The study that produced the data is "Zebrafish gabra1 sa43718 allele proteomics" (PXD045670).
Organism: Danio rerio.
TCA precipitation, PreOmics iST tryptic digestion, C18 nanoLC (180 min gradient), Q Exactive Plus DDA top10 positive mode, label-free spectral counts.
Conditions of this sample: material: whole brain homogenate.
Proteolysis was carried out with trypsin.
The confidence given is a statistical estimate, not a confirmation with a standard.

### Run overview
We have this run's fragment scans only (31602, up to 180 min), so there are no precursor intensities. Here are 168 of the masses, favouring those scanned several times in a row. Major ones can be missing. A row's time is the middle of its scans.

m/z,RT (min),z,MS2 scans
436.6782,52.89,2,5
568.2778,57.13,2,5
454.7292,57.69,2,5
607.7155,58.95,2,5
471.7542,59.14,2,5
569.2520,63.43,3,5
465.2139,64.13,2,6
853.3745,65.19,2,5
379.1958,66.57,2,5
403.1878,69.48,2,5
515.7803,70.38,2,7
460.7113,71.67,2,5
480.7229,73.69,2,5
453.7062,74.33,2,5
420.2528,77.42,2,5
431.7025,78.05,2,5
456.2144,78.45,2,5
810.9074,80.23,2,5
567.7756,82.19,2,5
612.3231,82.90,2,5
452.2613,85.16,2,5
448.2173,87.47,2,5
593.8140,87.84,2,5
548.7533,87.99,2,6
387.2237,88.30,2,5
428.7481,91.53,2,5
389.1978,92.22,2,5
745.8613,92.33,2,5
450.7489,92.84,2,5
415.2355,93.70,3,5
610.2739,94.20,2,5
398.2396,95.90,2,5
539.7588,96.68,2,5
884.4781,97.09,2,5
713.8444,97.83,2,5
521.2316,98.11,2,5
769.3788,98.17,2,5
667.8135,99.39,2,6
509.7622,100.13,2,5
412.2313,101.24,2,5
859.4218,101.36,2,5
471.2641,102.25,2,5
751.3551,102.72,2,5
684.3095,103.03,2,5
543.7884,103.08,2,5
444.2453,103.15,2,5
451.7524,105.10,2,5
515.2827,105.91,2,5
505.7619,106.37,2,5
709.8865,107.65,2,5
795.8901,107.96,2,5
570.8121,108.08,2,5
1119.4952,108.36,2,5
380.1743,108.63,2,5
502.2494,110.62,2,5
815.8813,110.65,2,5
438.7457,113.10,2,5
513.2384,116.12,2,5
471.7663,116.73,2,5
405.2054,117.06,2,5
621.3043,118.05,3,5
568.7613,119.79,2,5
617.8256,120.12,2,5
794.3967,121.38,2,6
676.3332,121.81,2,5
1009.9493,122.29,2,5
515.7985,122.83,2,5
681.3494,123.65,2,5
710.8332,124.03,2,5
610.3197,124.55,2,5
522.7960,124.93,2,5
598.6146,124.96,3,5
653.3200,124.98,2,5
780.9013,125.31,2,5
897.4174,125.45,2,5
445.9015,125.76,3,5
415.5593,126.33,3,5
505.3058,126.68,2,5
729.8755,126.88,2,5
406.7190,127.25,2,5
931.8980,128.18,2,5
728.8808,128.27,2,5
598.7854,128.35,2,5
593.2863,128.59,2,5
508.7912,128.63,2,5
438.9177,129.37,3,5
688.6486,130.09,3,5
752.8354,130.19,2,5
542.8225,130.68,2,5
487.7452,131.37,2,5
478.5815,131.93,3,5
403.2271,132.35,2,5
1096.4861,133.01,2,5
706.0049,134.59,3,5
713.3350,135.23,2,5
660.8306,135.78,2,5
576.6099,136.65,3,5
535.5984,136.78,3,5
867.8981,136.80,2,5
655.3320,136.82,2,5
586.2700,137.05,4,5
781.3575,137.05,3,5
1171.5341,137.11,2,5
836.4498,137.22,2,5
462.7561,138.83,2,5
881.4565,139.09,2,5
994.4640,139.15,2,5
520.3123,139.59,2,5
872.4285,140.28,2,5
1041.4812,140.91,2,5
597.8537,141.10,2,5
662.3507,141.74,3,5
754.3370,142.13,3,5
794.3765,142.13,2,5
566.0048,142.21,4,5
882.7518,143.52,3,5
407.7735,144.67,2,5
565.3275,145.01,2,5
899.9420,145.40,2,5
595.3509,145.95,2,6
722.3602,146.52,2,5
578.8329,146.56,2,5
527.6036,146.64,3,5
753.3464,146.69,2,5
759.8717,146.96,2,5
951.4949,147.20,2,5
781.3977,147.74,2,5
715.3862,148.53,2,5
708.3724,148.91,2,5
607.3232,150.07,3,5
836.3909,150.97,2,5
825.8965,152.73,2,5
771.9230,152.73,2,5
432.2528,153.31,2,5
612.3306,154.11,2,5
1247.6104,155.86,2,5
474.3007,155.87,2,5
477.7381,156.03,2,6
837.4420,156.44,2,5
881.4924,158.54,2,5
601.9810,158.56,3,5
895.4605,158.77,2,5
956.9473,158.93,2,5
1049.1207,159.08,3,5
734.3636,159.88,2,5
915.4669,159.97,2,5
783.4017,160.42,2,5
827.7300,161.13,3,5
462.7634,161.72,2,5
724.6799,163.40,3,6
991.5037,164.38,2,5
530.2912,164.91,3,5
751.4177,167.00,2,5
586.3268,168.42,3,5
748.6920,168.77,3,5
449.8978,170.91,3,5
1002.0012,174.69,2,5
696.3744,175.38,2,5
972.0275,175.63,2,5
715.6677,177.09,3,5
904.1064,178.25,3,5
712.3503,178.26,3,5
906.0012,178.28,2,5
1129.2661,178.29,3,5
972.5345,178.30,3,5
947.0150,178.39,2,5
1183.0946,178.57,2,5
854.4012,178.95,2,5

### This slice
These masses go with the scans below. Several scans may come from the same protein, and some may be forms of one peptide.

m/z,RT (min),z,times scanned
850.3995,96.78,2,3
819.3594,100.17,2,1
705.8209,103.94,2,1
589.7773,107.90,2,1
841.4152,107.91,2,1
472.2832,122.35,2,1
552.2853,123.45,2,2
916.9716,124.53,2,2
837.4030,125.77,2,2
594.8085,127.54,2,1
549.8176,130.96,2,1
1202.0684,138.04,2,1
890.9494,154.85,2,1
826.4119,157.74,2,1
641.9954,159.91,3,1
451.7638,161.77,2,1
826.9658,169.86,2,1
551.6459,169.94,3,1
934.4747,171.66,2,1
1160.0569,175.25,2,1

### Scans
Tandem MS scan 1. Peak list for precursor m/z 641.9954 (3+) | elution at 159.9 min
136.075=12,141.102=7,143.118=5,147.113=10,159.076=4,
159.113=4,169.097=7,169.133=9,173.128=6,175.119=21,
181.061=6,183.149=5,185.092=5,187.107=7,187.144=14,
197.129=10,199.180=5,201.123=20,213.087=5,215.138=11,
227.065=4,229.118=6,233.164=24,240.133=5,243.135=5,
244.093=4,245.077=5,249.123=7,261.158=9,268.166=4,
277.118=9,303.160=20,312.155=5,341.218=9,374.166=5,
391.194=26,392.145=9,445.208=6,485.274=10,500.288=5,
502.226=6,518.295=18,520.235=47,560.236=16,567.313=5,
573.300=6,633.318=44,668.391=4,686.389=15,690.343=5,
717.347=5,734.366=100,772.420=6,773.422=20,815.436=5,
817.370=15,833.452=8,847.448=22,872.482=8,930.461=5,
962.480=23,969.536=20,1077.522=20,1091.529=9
First choice: FLKEPAFEDITLESER, 99%
Peaks accounted for:
  141.10 internal-PA-CO
  169.10 internal-PA
  175.12 y1
  187.14 internal-IT-CO
  197.13 internal-IT-H2O
  201.12 internal-DI-CO
  215.14 internal-IT
  227.07 internal-ED-H2O
  229.12 internal-DI
  233.16 a2
  243.14 internal-LE
  245.08 internal-ED
  249.12 internal-FE-CO
  261.16 b2
  277.12 internal-FE
  374.17 y3-NH3
  391.19 y3
  392.15 internal-FED
  445.21 internal-EPAF
  500.29 b4-H2O
  502.23 y4-H2O
  518.30 b4
  520.24 y4
  560.24 internal-PAFED
  633.32 y5
  686.39 b6
  717.35 y6-NH3
  734.37 y6
  815.44 b7-H2O
  833.45 b7
  847.45 y7
  962.48 p 2+
  1077.52 b9
  1091.53 y9

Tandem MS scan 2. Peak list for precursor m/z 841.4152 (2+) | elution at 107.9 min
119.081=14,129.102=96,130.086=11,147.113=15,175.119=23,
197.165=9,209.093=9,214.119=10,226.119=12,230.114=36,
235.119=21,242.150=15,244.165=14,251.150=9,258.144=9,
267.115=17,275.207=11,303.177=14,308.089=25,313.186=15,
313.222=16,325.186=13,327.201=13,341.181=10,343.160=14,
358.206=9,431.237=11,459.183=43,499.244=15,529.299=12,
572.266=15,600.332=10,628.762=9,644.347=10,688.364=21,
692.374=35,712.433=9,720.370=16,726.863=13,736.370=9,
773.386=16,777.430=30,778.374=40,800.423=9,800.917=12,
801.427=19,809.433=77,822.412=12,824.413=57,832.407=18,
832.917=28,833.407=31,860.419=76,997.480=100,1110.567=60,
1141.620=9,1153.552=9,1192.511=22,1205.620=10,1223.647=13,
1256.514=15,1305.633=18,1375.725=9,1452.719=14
First choice: TQNDILHSENVQAGR, 99%
Peaks accounted for:
  175.12 y1
  230.11 b2
  303.18 y3
  343.16 internal-NDI
  431.24 y4
  459.18 b4
  499.24 y9 2+
  572.27 b5
  644.35 y6
  726.86 y13 2+
  773.39 y7
  822.41 b7
  832.41 p-H2O 2+
  832.92 p-H2O 2+ 13C
  860.42 y8
  997.48 y9
  1110.57 y10
  1223.65 y11
  1452.72 y13

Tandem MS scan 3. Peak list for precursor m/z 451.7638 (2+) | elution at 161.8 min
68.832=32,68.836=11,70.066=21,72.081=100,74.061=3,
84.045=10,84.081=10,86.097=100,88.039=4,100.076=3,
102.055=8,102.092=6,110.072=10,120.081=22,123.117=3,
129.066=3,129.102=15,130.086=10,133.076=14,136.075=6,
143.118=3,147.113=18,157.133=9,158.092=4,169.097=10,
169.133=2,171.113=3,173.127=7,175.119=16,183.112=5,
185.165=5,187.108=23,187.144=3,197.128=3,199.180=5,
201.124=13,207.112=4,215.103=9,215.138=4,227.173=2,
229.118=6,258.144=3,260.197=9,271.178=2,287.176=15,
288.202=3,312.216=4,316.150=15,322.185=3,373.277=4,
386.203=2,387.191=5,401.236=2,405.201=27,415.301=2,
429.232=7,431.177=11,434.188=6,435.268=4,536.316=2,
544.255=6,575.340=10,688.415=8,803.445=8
First choice: VDISDLIK, 99%
Peaks accounted for:
  72.08 imm(V)
  84.08 imm(K-NH3)
  86.10 imm(L/I)
  88.04 imm(D)
  129.10 y1-H2O
  130.09 y1-NH3
  147.11 y1
  173.13 internal-IS-CO
  183.11 internal-IS-H2O
  187.11 a2
  199.18 internal-LI-CO
  201.12 internal-IS
  215.10 b2
  227.17 internal-LI
  229.12 internal-DI
  260.20 y2
  316.15 internal-DIS
  373.28 y3
  429.23 internal-ISDL
  431.18 internal-DISD
  575.34 y5
  688.42 y6
  803.45 y7

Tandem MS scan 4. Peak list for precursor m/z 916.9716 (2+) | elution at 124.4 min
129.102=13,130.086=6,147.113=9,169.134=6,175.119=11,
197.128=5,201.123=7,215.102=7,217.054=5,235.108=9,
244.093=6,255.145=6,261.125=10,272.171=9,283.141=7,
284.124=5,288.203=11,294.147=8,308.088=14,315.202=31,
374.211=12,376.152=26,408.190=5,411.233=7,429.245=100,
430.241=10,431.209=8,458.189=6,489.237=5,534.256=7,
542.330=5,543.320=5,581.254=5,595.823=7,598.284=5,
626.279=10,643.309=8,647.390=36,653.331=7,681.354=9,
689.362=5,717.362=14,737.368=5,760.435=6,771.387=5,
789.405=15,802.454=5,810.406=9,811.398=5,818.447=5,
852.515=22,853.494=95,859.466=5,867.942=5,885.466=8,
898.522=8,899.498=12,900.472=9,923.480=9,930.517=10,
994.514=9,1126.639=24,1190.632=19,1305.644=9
First choice: VDLSNNPVAIEHIHM(ox)K, 99%
Peaks accounted for:
  129.10 y1-H2O
  130.09 y1-NH3
  147.11 y1
  215.10 b2
  294.15 y2
  431.21 y3
  595.82 y10 2+
  626.28 b6-NH3
  643.31 b6
  681.35 y5
  810.41 y6
  923.48 y7
  930.52 y8-CH4SO
  994.51 y8
  1126.64 y10-CH4SO
  1190.63 y10

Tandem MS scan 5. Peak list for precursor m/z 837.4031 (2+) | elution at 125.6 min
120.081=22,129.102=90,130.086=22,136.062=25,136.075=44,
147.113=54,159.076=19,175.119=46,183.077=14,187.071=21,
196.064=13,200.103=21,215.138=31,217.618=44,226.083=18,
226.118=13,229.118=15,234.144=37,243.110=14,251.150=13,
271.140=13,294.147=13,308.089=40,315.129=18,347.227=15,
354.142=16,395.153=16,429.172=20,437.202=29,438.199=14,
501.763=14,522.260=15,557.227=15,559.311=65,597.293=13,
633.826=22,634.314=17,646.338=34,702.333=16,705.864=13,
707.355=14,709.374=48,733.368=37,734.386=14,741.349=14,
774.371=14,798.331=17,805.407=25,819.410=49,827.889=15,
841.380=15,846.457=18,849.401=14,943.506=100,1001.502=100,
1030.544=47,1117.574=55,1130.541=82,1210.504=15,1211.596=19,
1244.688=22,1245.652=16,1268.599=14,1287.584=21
First choice: DAQNQSSPLSSPDISK, 99%
Peaks accounted for:
  129.10 y1-H2O
  130.09 y1-NH3
  147.11 y1
  159.08 a2
  187.07 b2
  234.14 y2
  315.13 b3
  347.23 y3
  429.17 b4
  557.23 b5
  559.31 y5
  646.34 y6
  733.37 y7
  846.46 y8
  943.51 y9
  1030.54 y10
  1117.57 y11

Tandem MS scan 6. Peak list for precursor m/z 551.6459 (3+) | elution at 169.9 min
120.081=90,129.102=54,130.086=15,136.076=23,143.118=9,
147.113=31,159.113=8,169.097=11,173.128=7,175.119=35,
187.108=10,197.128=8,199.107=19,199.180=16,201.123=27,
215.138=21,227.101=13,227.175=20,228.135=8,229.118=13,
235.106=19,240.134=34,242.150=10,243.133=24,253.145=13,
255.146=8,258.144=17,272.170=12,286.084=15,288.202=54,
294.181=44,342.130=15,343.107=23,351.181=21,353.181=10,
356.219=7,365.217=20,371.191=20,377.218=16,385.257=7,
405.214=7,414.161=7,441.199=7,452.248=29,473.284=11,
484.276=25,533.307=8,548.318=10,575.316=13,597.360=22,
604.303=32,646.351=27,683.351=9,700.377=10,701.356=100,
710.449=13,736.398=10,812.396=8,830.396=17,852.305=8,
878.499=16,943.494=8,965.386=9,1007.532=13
First choice: LEQILILEPSNDLR, 99%
Peaks accounted for:
  175.12 y1
  215.14 a2
  243.13 b2
  288.20 y2
  351.18 y6 2+
  353.18 b3-H2O
  356.22 internal-ILE
  371.19 b3
  414.16 internal-PSND
  484.28 b4
  597.36 b5
  604.30 y5
  683.35 y6-H2O
  701.36 y6
  710.45 b6
  812.40 y7-H2O
  830.40 y7

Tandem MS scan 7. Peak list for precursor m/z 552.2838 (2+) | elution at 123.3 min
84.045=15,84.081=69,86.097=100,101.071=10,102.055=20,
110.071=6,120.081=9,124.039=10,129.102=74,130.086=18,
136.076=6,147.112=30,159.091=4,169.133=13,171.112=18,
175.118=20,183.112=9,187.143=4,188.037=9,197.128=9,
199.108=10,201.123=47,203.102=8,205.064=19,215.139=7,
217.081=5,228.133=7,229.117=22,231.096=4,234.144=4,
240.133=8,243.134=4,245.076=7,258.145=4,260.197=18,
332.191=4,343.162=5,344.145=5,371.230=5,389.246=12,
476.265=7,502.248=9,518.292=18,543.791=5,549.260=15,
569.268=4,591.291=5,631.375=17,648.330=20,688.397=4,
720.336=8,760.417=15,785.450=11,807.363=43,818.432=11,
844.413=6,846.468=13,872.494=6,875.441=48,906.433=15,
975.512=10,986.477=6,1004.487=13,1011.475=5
First choice: VEDEIETLR, 99%
Peaks accounted for:
  84.05 imm(E-H2O)
  86.10 imm(L/I)
  102.06 imm(E)
  175.12 y1
  201.12 a2
  229.12 b2
  344.15 b3
  389.25 y3
  518.29 y4
  631.38 y5
  760.42 y6
  875.44 y7
  986.48 y8-H2O
  1004.49 y8
Likely also present: KEGTWIELK, 2+, precursor 552.31. Ions: y1 147.11, b2 258.15, y2 260.20, y5 688.40, b7 844.41, y7 846.47, y8 975.51

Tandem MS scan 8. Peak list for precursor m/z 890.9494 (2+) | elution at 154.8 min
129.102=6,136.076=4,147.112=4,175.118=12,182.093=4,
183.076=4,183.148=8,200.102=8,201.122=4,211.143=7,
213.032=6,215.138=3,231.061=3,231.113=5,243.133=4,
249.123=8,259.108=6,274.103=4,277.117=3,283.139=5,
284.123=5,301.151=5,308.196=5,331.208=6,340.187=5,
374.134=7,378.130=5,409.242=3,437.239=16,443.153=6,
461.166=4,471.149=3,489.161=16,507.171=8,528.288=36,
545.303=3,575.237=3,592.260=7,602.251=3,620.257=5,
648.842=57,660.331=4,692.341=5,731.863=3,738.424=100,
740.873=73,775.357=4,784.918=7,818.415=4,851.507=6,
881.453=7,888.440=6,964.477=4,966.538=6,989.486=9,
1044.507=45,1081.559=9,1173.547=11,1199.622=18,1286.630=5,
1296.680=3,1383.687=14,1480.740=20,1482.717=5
First choice: QATPPLEPEATWEGVR, 99%
Peaks accounted for:
  175.12 y1
  182.09 b2-H2O
  183.08 b2-NH3
  200.10 b2
  283.14 b3-H2O
  284.12 b3-NH3
  301.15 b3
  308.20 internal-PPL
  331.21 y3
  340.19 internal-PLE
  409.24 internal-TPPL
  437.24 internal-PPLE
  692.34 y12 2+
  731.86 y13-H2O 2+
  740.87 y13 2+
  818.42 y7
  1044.51 y9
  1173.55 y10
  1286.63 y11
  1383.69 y12
  1480.74 y13

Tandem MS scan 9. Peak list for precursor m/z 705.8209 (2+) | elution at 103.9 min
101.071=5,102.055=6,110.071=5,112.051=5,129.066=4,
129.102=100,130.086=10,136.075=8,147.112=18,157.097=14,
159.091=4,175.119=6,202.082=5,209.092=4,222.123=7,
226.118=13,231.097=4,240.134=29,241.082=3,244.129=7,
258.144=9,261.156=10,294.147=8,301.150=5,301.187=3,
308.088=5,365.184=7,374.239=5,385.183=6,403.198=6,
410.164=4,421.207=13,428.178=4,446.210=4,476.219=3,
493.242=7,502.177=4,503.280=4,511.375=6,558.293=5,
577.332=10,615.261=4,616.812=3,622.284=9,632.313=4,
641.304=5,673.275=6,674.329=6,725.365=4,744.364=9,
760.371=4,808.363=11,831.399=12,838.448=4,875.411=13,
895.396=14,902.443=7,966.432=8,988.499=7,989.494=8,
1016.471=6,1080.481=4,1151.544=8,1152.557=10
First choice: GVSSNASWEQAM(ox)K, 99%
Peaks accounted for:
  101.07 imm(Q)
  102.06 imm(E)
  129.10 a2
  130.09 y1-NH3
  147.11 y1
  157.10 b2
  159.09 imm(W)
  202.08 internal-SN
  226.12 b3-H2O
  244.13 b3
  294.15 y2
  301.19 y3-CH4SO
  365.18 y3
  428.18 b5-NH3
  476.22 y4-NH3
  493.24 y4
  622.28 y5
  744.36 y6-CH4SO
  808.36 y6
  831.40 y7-CH4SO
  895.40 y7
  966.43 y8
  1016.47 y9-CH4SO
  1080.48 y9
Likely also present: EKYIDQEELNK, 2+, precursor 704.85. Ions: b2 258.14, y2 261.16, y3 374.24, b3 421.21, y4 503.28, y7 875.41

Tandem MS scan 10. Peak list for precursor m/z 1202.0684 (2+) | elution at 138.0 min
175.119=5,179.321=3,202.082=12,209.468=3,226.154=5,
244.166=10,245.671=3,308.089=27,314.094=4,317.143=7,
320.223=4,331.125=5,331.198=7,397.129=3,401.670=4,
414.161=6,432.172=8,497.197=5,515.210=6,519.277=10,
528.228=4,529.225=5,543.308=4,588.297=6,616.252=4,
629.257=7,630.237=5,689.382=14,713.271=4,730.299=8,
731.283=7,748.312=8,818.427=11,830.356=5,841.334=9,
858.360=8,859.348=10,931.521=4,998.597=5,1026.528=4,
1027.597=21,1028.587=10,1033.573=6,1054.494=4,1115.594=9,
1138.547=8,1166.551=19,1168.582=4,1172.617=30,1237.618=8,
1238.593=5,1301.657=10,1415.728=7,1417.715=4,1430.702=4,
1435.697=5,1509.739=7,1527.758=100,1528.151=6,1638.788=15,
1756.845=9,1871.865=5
First choice: NSETTNTQPEEGPSIEGLSTSPK, 90%
Peaks accounted for:
  202.08 b2
  226.15 y2-H2O
  244.17 y2
  317.14 internal-TTN
  331.13 b3
  331.20 y3
  414.16 b4-H2O
  432.17 b4
  515.21 b5-H2O
  519.28 y5
  629.26 b6-H2O
  630.24 b6-NH3
  689.38 y7
  730.30 b7-H2O
  731.28 b7-NH3
  748.31 b7
  818.43 y8
  858.36 b8-H2O
  859.35 b8-NH3
  1115.59 y11
  1172.62 y12
  1301.66 y13
  1430.70 y14
  1509.74 y15-H2O
  1527.76 y15
  1638.79 y16-NH3
  1756.85 y17

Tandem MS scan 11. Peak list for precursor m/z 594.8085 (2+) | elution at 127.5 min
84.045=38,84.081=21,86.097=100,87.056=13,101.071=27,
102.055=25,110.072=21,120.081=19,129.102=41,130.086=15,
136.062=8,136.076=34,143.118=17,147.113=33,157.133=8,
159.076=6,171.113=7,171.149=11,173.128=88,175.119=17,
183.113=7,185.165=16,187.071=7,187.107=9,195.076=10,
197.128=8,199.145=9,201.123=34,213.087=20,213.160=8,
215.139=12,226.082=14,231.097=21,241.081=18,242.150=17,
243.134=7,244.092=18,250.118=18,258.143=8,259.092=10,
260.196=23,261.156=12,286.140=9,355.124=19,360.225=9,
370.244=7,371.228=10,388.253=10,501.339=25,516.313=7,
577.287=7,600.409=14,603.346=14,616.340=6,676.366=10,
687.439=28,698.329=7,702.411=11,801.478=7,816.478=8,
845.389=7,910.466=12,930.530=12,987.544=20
First choice: EENESVLQLK, 99%
Peaks accounted for:
  84.05 imm(E-H2O)
  84.08 imm(K-NH3)
  86.10 imm(L/I)
  87.06 imm(N)
  101.07 imm(Q)
  102.06 a1
  129.10 y1-H2O
  130.09 y1-NH3
  147.11 y1
  231.10 a2
  241.08 b2-H2O
  259.09 b2
  260.20 y2
  355.12 b3-H2O
  370.24 y3-H2O
  371.23 y3-NH3
  388.25 y3
  501.34 y4
  600.41 y5
  687.44 y6
  816.48 y7
  930.53 y8

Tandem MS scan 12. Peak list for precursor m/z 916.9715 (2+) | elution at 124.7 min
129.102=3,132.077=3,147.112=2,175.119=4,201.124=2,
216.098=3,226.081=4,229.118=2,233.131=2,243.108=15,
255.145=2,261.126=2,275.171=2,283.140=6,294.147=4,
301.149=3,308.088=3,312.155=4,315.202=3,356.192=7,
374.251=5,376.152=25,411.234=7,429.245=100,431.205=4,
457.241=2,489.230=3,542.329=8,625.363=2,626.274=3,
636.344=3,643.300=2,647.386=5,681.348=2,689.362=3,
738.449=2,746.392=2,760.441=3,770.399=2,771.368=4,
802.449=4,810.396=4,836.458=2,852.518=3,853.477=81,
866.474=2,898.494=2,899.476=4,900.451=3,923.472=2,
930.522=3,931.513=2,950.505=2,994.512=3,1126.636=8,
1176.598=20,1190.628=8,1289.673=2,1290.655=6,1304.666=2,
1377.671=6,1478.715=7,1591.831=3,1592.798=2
The same precursor as scan 4 and at about the same time. Recurring here: that scan's y1, y2, y3, y5, y6, y7, y8 and y10.
First choice: VDLSNNPVAIEHIHM(ox)K, 90%
Peaks accounted for:
  129.10 y1-H2O
  147.11 y1
  294.15 y2
  431.21 y3
  626.27 b6-NH3
  643.30 b6
  681.35 y5
  746.39 y6-CH4SO
  770.40 b14 2+
  810.40 y6
  923.47 y7
  994.51 y8
  1126.64 y10-CH4SO
  1190.63 y10
  1304.67 y11

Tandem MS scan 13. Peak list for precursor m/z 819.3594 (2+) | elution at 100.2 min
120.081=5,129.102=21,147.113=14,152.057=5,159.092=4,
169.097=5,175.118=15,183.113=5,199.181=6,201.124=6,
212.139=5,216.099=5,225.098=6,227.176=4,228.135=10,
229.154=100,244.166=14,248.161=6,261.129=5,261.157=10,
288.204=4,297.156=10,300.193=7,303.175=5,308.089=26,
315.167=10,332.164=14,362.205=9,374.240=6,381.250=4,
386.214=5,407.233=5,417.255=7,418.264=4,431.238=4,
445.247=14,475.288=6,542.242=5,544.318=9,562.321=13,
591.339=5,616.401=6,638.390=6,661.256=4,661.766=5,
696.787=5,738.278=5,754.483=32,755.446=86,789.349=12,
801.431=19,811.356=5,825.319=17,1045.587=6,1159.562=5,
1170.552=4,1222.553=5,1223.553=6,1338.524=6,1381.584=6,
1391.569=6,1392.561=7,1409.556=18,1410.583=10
First choice: ANGENDHSPTSNNAPL, 90%
Peaks accounted for:
  225.10 b3-H2O
  229.15 y2
  300.19 y3
  661.26 b13-NH3 2+
  696.79 b14-NH3 2+
  738.28 b7
  825.32 b8
  1338.52 b13
  1391.57 b14-H2O
  1392.56 b14-NH3
  1409.56 b14

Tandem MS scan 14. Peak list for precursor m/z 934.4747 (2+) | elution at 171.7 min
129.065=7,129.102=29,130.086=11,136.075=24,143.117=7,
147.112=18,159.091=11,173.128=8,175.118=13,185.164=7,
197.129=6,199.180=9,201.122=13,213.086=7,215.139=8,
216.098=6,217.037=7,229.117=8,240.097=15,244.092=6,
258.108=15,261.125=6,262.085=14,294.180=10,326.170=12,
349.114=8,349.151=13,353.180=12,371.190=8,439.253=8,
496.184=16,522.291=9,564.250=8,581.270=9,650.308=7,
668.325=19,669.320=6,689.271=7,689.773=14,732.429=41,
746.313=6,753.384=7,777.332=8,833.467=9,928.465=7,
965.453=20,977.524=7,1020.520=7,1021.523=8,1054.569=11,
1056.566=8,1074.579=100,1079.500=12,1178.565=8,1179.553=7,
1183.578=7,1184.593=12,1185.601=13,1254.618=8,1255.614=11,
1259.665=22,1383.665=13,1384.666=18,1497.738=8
First choice: FSNM(ox)LGQPGSTPLDLFK, 90%
Peaks accounted for:
  129.10 y1-H2O
  130.09 y1-NH3
  147.11 y1
  294.18 y2
  326.17 internal-PLD
  349.11 internal-SNM(ox)
  349.15 b3
  439.25 internal-PLDL
  496.18 b4
  522.29 y4
  732.43 y6
  777.33 b7-NH3
  833.47 y7
  977.52 y9
  1056.57 y10-H2O
  1074.58 y10
  1185.60 y11-NH3
  1259.67 y12
Likely also present: EQLIEAYNQLFQSQR, 2+, precursor 933.97. Ions: y1 175.12, b2 258.11, b3 371.19, y8 1020.52, y9 1183.58, y10 1254.62, y11 1383.67

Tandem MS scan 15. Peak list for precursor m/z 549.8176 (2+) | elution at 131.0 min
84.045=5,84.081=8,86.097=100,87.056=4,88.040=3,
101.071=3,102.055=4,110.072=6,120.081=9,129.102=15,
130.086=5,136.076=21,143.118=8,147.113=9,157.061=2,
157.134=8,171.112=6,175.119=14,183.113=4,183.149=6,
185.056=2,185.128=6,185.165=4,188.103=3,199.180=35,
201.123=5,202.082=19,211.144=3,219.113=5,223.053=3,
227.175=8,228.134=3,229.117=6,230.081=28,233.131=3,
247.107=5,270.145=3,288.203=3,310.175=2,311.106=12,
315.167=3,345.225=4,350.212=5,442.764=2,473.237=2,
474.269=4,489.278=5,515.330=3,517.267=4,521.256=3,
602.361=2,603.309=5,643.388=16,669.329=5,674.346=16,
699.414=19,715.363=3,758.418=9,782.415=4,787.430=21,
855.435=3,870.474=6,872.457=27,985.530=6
First choice: IINDGANILR, 99%
Peaks accounted for:
  86.10 imm(L/I)
  87.06 imm(N)
  88.04 imm(D)
  175.12 y1
  199.18 a2
  227.18 b2
  288.20 y2
  515.33 y4
  643.39 y6
  758.42 y7
  855.44 y8-NH3
  872.46 y8
Likely also present: YM(ox)IAEELGR, 2+, precursor 549.27. Ions: b2 311.11, y3 345.23, y4 474.27, y5 603.31, y6 674.35, y7 787.43

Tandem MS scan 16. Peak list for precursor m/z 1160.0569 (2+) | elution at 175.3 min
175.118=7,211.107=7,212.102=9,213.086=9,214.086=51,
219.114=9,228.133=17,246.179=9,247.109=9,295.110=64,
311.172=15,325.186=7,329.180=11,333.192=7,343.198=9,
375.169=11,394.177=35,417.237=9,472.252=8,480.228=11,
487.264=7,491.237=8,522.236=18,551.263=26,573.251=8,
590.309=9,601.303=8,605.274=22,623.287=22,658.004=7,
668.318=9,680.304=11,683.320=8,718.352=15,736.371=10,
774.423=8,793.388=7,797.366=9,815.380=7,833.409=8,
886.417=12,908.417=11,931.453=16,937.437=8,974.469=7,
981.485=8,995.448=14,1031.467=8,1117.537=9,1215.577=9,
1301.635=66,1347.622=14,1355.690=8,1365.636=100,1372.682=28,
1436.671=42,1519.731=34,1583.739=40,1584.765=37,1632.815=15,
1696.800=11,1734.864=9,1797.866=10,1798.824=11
First choice: FM(ox)VQTIFAPSSVSDLEAM(ox)WK, 99%
Peaks accounted for:
  219.11 internal-FA
  228.13 internal-VQ
  247.11 internal-M(ox)V
  295.11 b2
  311.17 internal-VQT-H2O
  325.19 internal-QTI-H2O
  329.18 internal-VQT
  333.19 y2
  343.20 internal-QTI
  375.17 internal-M(ox)VQ
  394.18 b3
  480.23 y3
  487.26 y4-CH4SO
  522.24 b4
  551.26 y4
  573.25 internal-PSSVSD
  605.27 b5-H2O
  623.29 b5
  680.30 y5
  683.32 y12 2+
  718.35 b6-H2O
  736.37 b6
  793.39 y6
  908.42 y7
  931.45 y8-CH4SO
  937.44 b8-NH3
  995.45 y8
  1301.64 y12-CH4SO
  1347.62 y12-H2O
  1365.64 y12
  1436.67 y13
  1519.73 y14-CH4SO
  1583.74 y14
  1632.82 y15-CH4SO
  1797.87 y16

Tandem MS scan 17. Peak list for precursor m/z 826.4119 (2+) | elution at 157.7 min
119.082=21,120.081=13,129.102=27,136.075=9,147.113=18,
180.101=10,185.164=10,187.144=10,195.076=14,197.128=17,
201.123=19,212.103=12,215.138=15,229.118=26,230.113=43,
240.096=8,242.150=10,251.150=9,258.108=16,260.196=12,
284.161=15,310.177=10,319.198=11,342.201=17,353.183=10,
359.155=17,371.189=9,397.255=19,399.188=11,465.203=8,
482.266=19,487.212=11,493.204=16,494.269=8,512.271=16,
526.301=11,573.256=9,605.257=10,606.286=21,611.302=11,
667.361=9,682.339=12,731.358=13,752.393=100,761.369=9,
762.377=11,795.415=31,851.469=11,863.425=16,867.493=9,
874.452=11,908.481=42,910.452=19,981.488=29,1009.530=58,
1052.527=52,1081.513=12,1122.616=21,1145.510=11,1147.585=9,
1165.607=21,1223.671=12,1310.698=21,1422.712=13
First choice: TQEQLAADLAEYTAK, 99%
Peaks accounted for:
  129.10 y1-H2O
  136.08 imm(Y)
  147.11 y1
  201.12 y2-NH3
  212.10 b2-H2O
  230.11 b2
  258.11 internal-AAD
  319.20 y3
  359.16 b3
  482.27 y4
  487.21 b4
  611.30 y5
  682.34 y6
  795.42 y7
  910.45 y8
  981.49 y9
  1052.53 y10
  1147.59 y11-H2O
  1165.61 y11
  1422.71 y13
Likely also present: LDISTLTGVPEEHIK, 2+, precursor 826.45. Ions: b2 229.12, y2 260.20, b3 342.20, y3 397.26, y4 526.30, y6 752.39, y8 908.48, y9 1009.53, y10 1122.62, y12 1310.70

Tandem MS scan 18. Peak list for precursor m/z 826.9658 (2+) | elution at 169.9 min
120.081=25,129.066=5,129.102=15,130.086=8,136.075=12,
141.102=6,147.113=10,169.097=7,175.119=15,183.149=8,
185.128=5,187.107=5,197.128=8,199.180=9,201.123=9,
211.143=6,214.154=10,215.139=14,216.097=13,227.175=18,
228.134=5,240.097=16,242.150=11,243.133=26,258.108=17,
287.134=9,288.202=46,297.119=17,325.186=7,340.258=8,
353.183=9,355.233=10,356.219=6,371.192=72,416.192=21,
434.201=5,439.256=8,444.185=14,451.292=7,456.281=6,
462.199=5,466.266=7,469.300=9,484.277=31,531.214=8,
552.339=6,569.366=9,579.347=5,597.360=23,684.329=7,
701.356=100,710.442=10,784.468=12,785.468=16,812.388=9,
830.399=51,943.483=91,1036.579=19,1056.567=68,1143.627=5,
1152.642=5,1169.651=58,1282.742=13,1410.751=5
The same neutral mass as scan 6, in a different charge state and at about the same time. Recurring here: that scan's b3, b4, b5, b6, y1, y2, y6 and y7.
First choice: LEQILILEPSNDLR, 99%
Peaks accounted for:
  175.12 y1
  199.18 internal-IL-CO
  214.15 internal-QI-CO
  215.14 a2
  227.18 internal-IL
  240.10 internal-EQ-H2O
  242.15 internal-QI
  243.13 b2
  258.11 internal-EQ
  288.20 y2
  340.26 internal-ILI
  353.18 b3-H2O
  355.23 internal-QIL
  356.22 internal-ILE
  371.19 b3
  456.28 a4
  466.27 b4-H2O
  469.30 internal-LILE
  484.28 b4
  569.37 a5
  579.35 b5-H2O
  597.36 b5
  684.33 y6-NH3
  701.36 y6
  710.44 b6
  812.39 y7-H2O
  830.40 y7
  943.48 y8
  1056.57 y9
  1169.65 y10
  1282.74 y11

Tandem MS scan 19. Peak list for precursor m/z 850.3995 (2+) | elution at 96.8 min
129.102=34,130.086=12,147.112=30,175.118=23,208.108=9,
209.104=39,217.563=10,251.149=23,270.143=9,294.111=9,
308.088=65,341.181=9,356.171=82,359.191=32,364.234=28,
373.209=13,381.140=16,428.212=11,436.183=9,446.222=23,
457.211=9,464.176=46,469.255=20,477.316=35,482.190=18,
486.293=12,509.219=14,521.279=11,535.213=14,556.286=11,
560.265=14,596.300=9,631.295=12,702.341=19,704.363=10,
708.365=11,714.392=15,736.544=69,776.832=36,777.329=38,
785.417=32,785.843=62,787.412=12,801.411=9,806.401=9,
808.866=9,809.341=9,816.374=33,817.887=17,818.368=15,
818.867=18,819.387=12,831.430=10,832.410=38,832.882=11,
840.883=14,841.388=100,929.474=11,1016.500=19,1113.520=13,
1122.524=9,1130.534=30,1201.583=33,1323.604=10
First choice: QPDGTANSINAANSPDK, 99%
Peaks accounted for:
  129.10 y1-H2O
  130.09 y1-NH3
  147.11 y1
  208.11 b2-H2O
  341.18 y3-H2O
  359.19 y3
  381.14 b4-NH3
  428.21 y4-H2O
  446.22 y4
  482.19 b5-NH3
  560.27 y5
  631.30 y6
  702.34 y7
  816.37 y8
  841.39 p-H2O 2+
  929.47 y9
  1016.50 y10
  1113.52 y11-NH3
  1122.52 b12-H2O
  1130.53 y11
  1201.58 y12
  1323.60 b14-H2O

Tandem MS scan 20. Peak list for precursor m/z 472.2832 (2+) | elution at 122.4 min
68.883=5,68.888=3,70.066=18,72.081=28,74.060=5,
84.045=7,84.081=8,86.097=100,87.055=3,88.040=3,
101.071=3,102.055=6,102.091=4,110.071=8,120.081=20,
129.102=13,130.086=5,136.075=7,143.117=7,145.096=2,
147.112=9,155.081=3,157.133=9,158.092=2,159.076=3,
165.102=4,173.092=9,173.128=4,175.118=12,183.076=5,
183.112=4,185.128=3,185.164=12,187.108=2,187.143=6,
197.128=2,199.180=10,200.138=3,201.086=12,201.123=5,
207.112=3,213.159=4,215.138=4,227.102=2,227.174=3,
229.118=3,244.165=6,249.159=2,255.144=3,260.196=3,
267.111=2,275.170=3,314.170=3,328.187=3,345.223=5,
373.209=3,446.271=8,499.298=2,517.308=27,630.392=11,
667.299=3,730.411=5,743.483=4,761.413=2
First choice: EALIATAVR, 99%
Peaks accounted for:
  72.08 imm(V)
  74.06 imm(T)
  84.05 imm(E-H2O)
  86.10 imm(L/I)
  102.06 a1
  157.13 internal-AL-CO
  158.09 y1-NH3
  173.09 a2
  175.12 y1
  183.08 b2-H2O
  185.13 internal-AL
  199.18 internal-LI-CO
  201.09 b2
  227.17 internal-LI
  314.17 b3
  345.22 y3
  446.27 y4
  499.30 y5-H2O
  517.31 y5
  630.39 y6
  743.48 y7

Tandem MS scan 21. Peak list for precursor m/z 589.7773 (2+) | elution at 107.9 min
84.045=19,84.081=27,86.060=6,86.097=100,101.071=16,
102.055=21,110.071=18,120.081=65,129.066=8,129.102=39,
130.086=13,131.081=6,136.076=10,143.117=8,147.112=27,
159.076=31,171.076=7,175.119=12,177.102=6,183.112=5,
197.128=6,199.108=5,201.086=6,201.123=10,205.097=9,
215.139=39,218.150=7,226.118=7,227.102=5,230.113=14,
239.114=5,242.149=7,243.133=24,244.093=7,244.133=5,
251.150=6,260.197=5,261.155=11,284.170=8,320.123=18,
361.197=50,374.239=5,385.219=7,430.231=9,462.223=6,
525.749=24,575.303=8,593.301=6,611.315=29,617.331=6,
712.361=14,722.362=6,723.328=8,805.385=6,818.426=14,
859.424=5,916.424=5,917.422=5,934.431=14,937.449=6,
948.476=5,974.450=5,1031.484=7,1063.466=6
First choice: FGDFTPETHK, 99%
Peaks accounted for:
  84.05 imm(E-H2O)
  84.08 imm(K-NH3)
  102.06 imm(E)
  110.07 imm(H)
  120.08 imm(F)
  129.10 y1-H2O
  130.09 y1-NH3
  147.11 y1
  177.10 a2
  205.10 b2
  284.17 y2
  320.12 b3
  385.22 y3
  593.30 y5-H2O
  611.32 y5
  712.36 y6
  859.42 y7
  974.45 y8
  1031.48 y9
Likely also present: IEEGMDQINK, 2+, precursor 588.78. Ions: b2 243.13, y2 261.16, y3 374.24, y7 805.39, y8 934.43, y9 1063.47

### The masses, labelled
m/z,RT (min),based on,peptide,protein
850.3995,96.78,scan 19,QPDGTANSINAANSPDK,ppp3ccb
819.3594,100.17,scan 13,ANGENDHSPTSNNAPL,tpd52l2a
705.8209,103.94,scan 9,GVSSNASWEQAM(ox)K,prpf40a
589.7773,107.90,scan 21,FGDFTPETHK,ezra
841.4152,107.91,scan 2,TQNDILHSENVQAGR,ezra
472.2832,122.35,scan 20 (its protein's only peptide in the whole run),EALIATAVR,pex14 (rests on one peptide)
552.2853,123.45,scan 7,VEDEIETLR,tpd52l2a
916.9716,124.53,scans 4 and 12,VDLSNNPVAIEHIHM(ox)K,bcap31
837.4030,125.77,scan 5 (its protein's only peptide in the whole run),DAQNQSSPLSSPDISK,tlcd3a (rests on one peptide)
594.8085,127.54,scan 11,EENESVLQLK,ppp3ccb
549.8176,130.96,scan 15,IINDGANILR,ppp3ccb
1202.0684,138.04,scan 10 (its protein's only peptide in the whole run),NSETTNTQPEEGPSIEGLSTSPK,arfgap2 (rests on one peptide)
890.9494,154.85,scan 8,QATPPLEPEATWEGVR,prpf40a
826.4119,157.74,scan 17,TQEQLAADLAEYTAK,ezra
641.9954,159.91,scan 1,FLKEPAFEDITLESER,prpf40a
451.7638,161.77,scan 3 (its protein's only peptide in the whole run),VDISDLIK,tbc1d8b (rests on one peptide)
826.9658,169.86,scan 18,LEQILILEPSNDLR,vapa
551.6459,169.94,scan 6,LEQILILEPSNDLR,vapa
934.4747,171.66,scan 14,FSNM(ox)LGQPGSTPLDLFK,prpf40a
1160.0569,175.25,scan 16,FM(ox)VQTIFAPSSVSDLEAM(ox)WK,vapa

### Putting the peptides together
- Scans 1, 8, 9 and 14: 4 peptides of Pre-mRNA-processing factor 40 homolog A (prpf40a, Q7ZUE4). These scans cover residues 302-314, 540-556, 650-665 and 668-683 of its 851 residues.
- Scans 2, 17 and 21: 3 peptides of Ezrin a (ezra, Q503E6). These scans cover residues 134-143, 413-427 and 557-571 of its 595 residues.
- Scans 6, 16 and 18: 2 peptides of Vesicle-associated membrane protein-associated protein A (vapa, A0AC36K3U2). These scans cover residues 4-17 and 88-107 of its 246 residues.
- Scans 7 and 13: 2 peptides of Tpd52 like 2a isoform X1 (tpd52l2a, A0A8M2BEH5). These scans cover residues 39-47 and 204-219 of its 219 residues.
- Scans 11, 15 and 19: 3 peptides of Serine/threonine-protein phosphatase (ppp3ccb, A0A8M2B1V9). These scans cover residues 61-70, 413-422 and 488-504 of its 511 residues.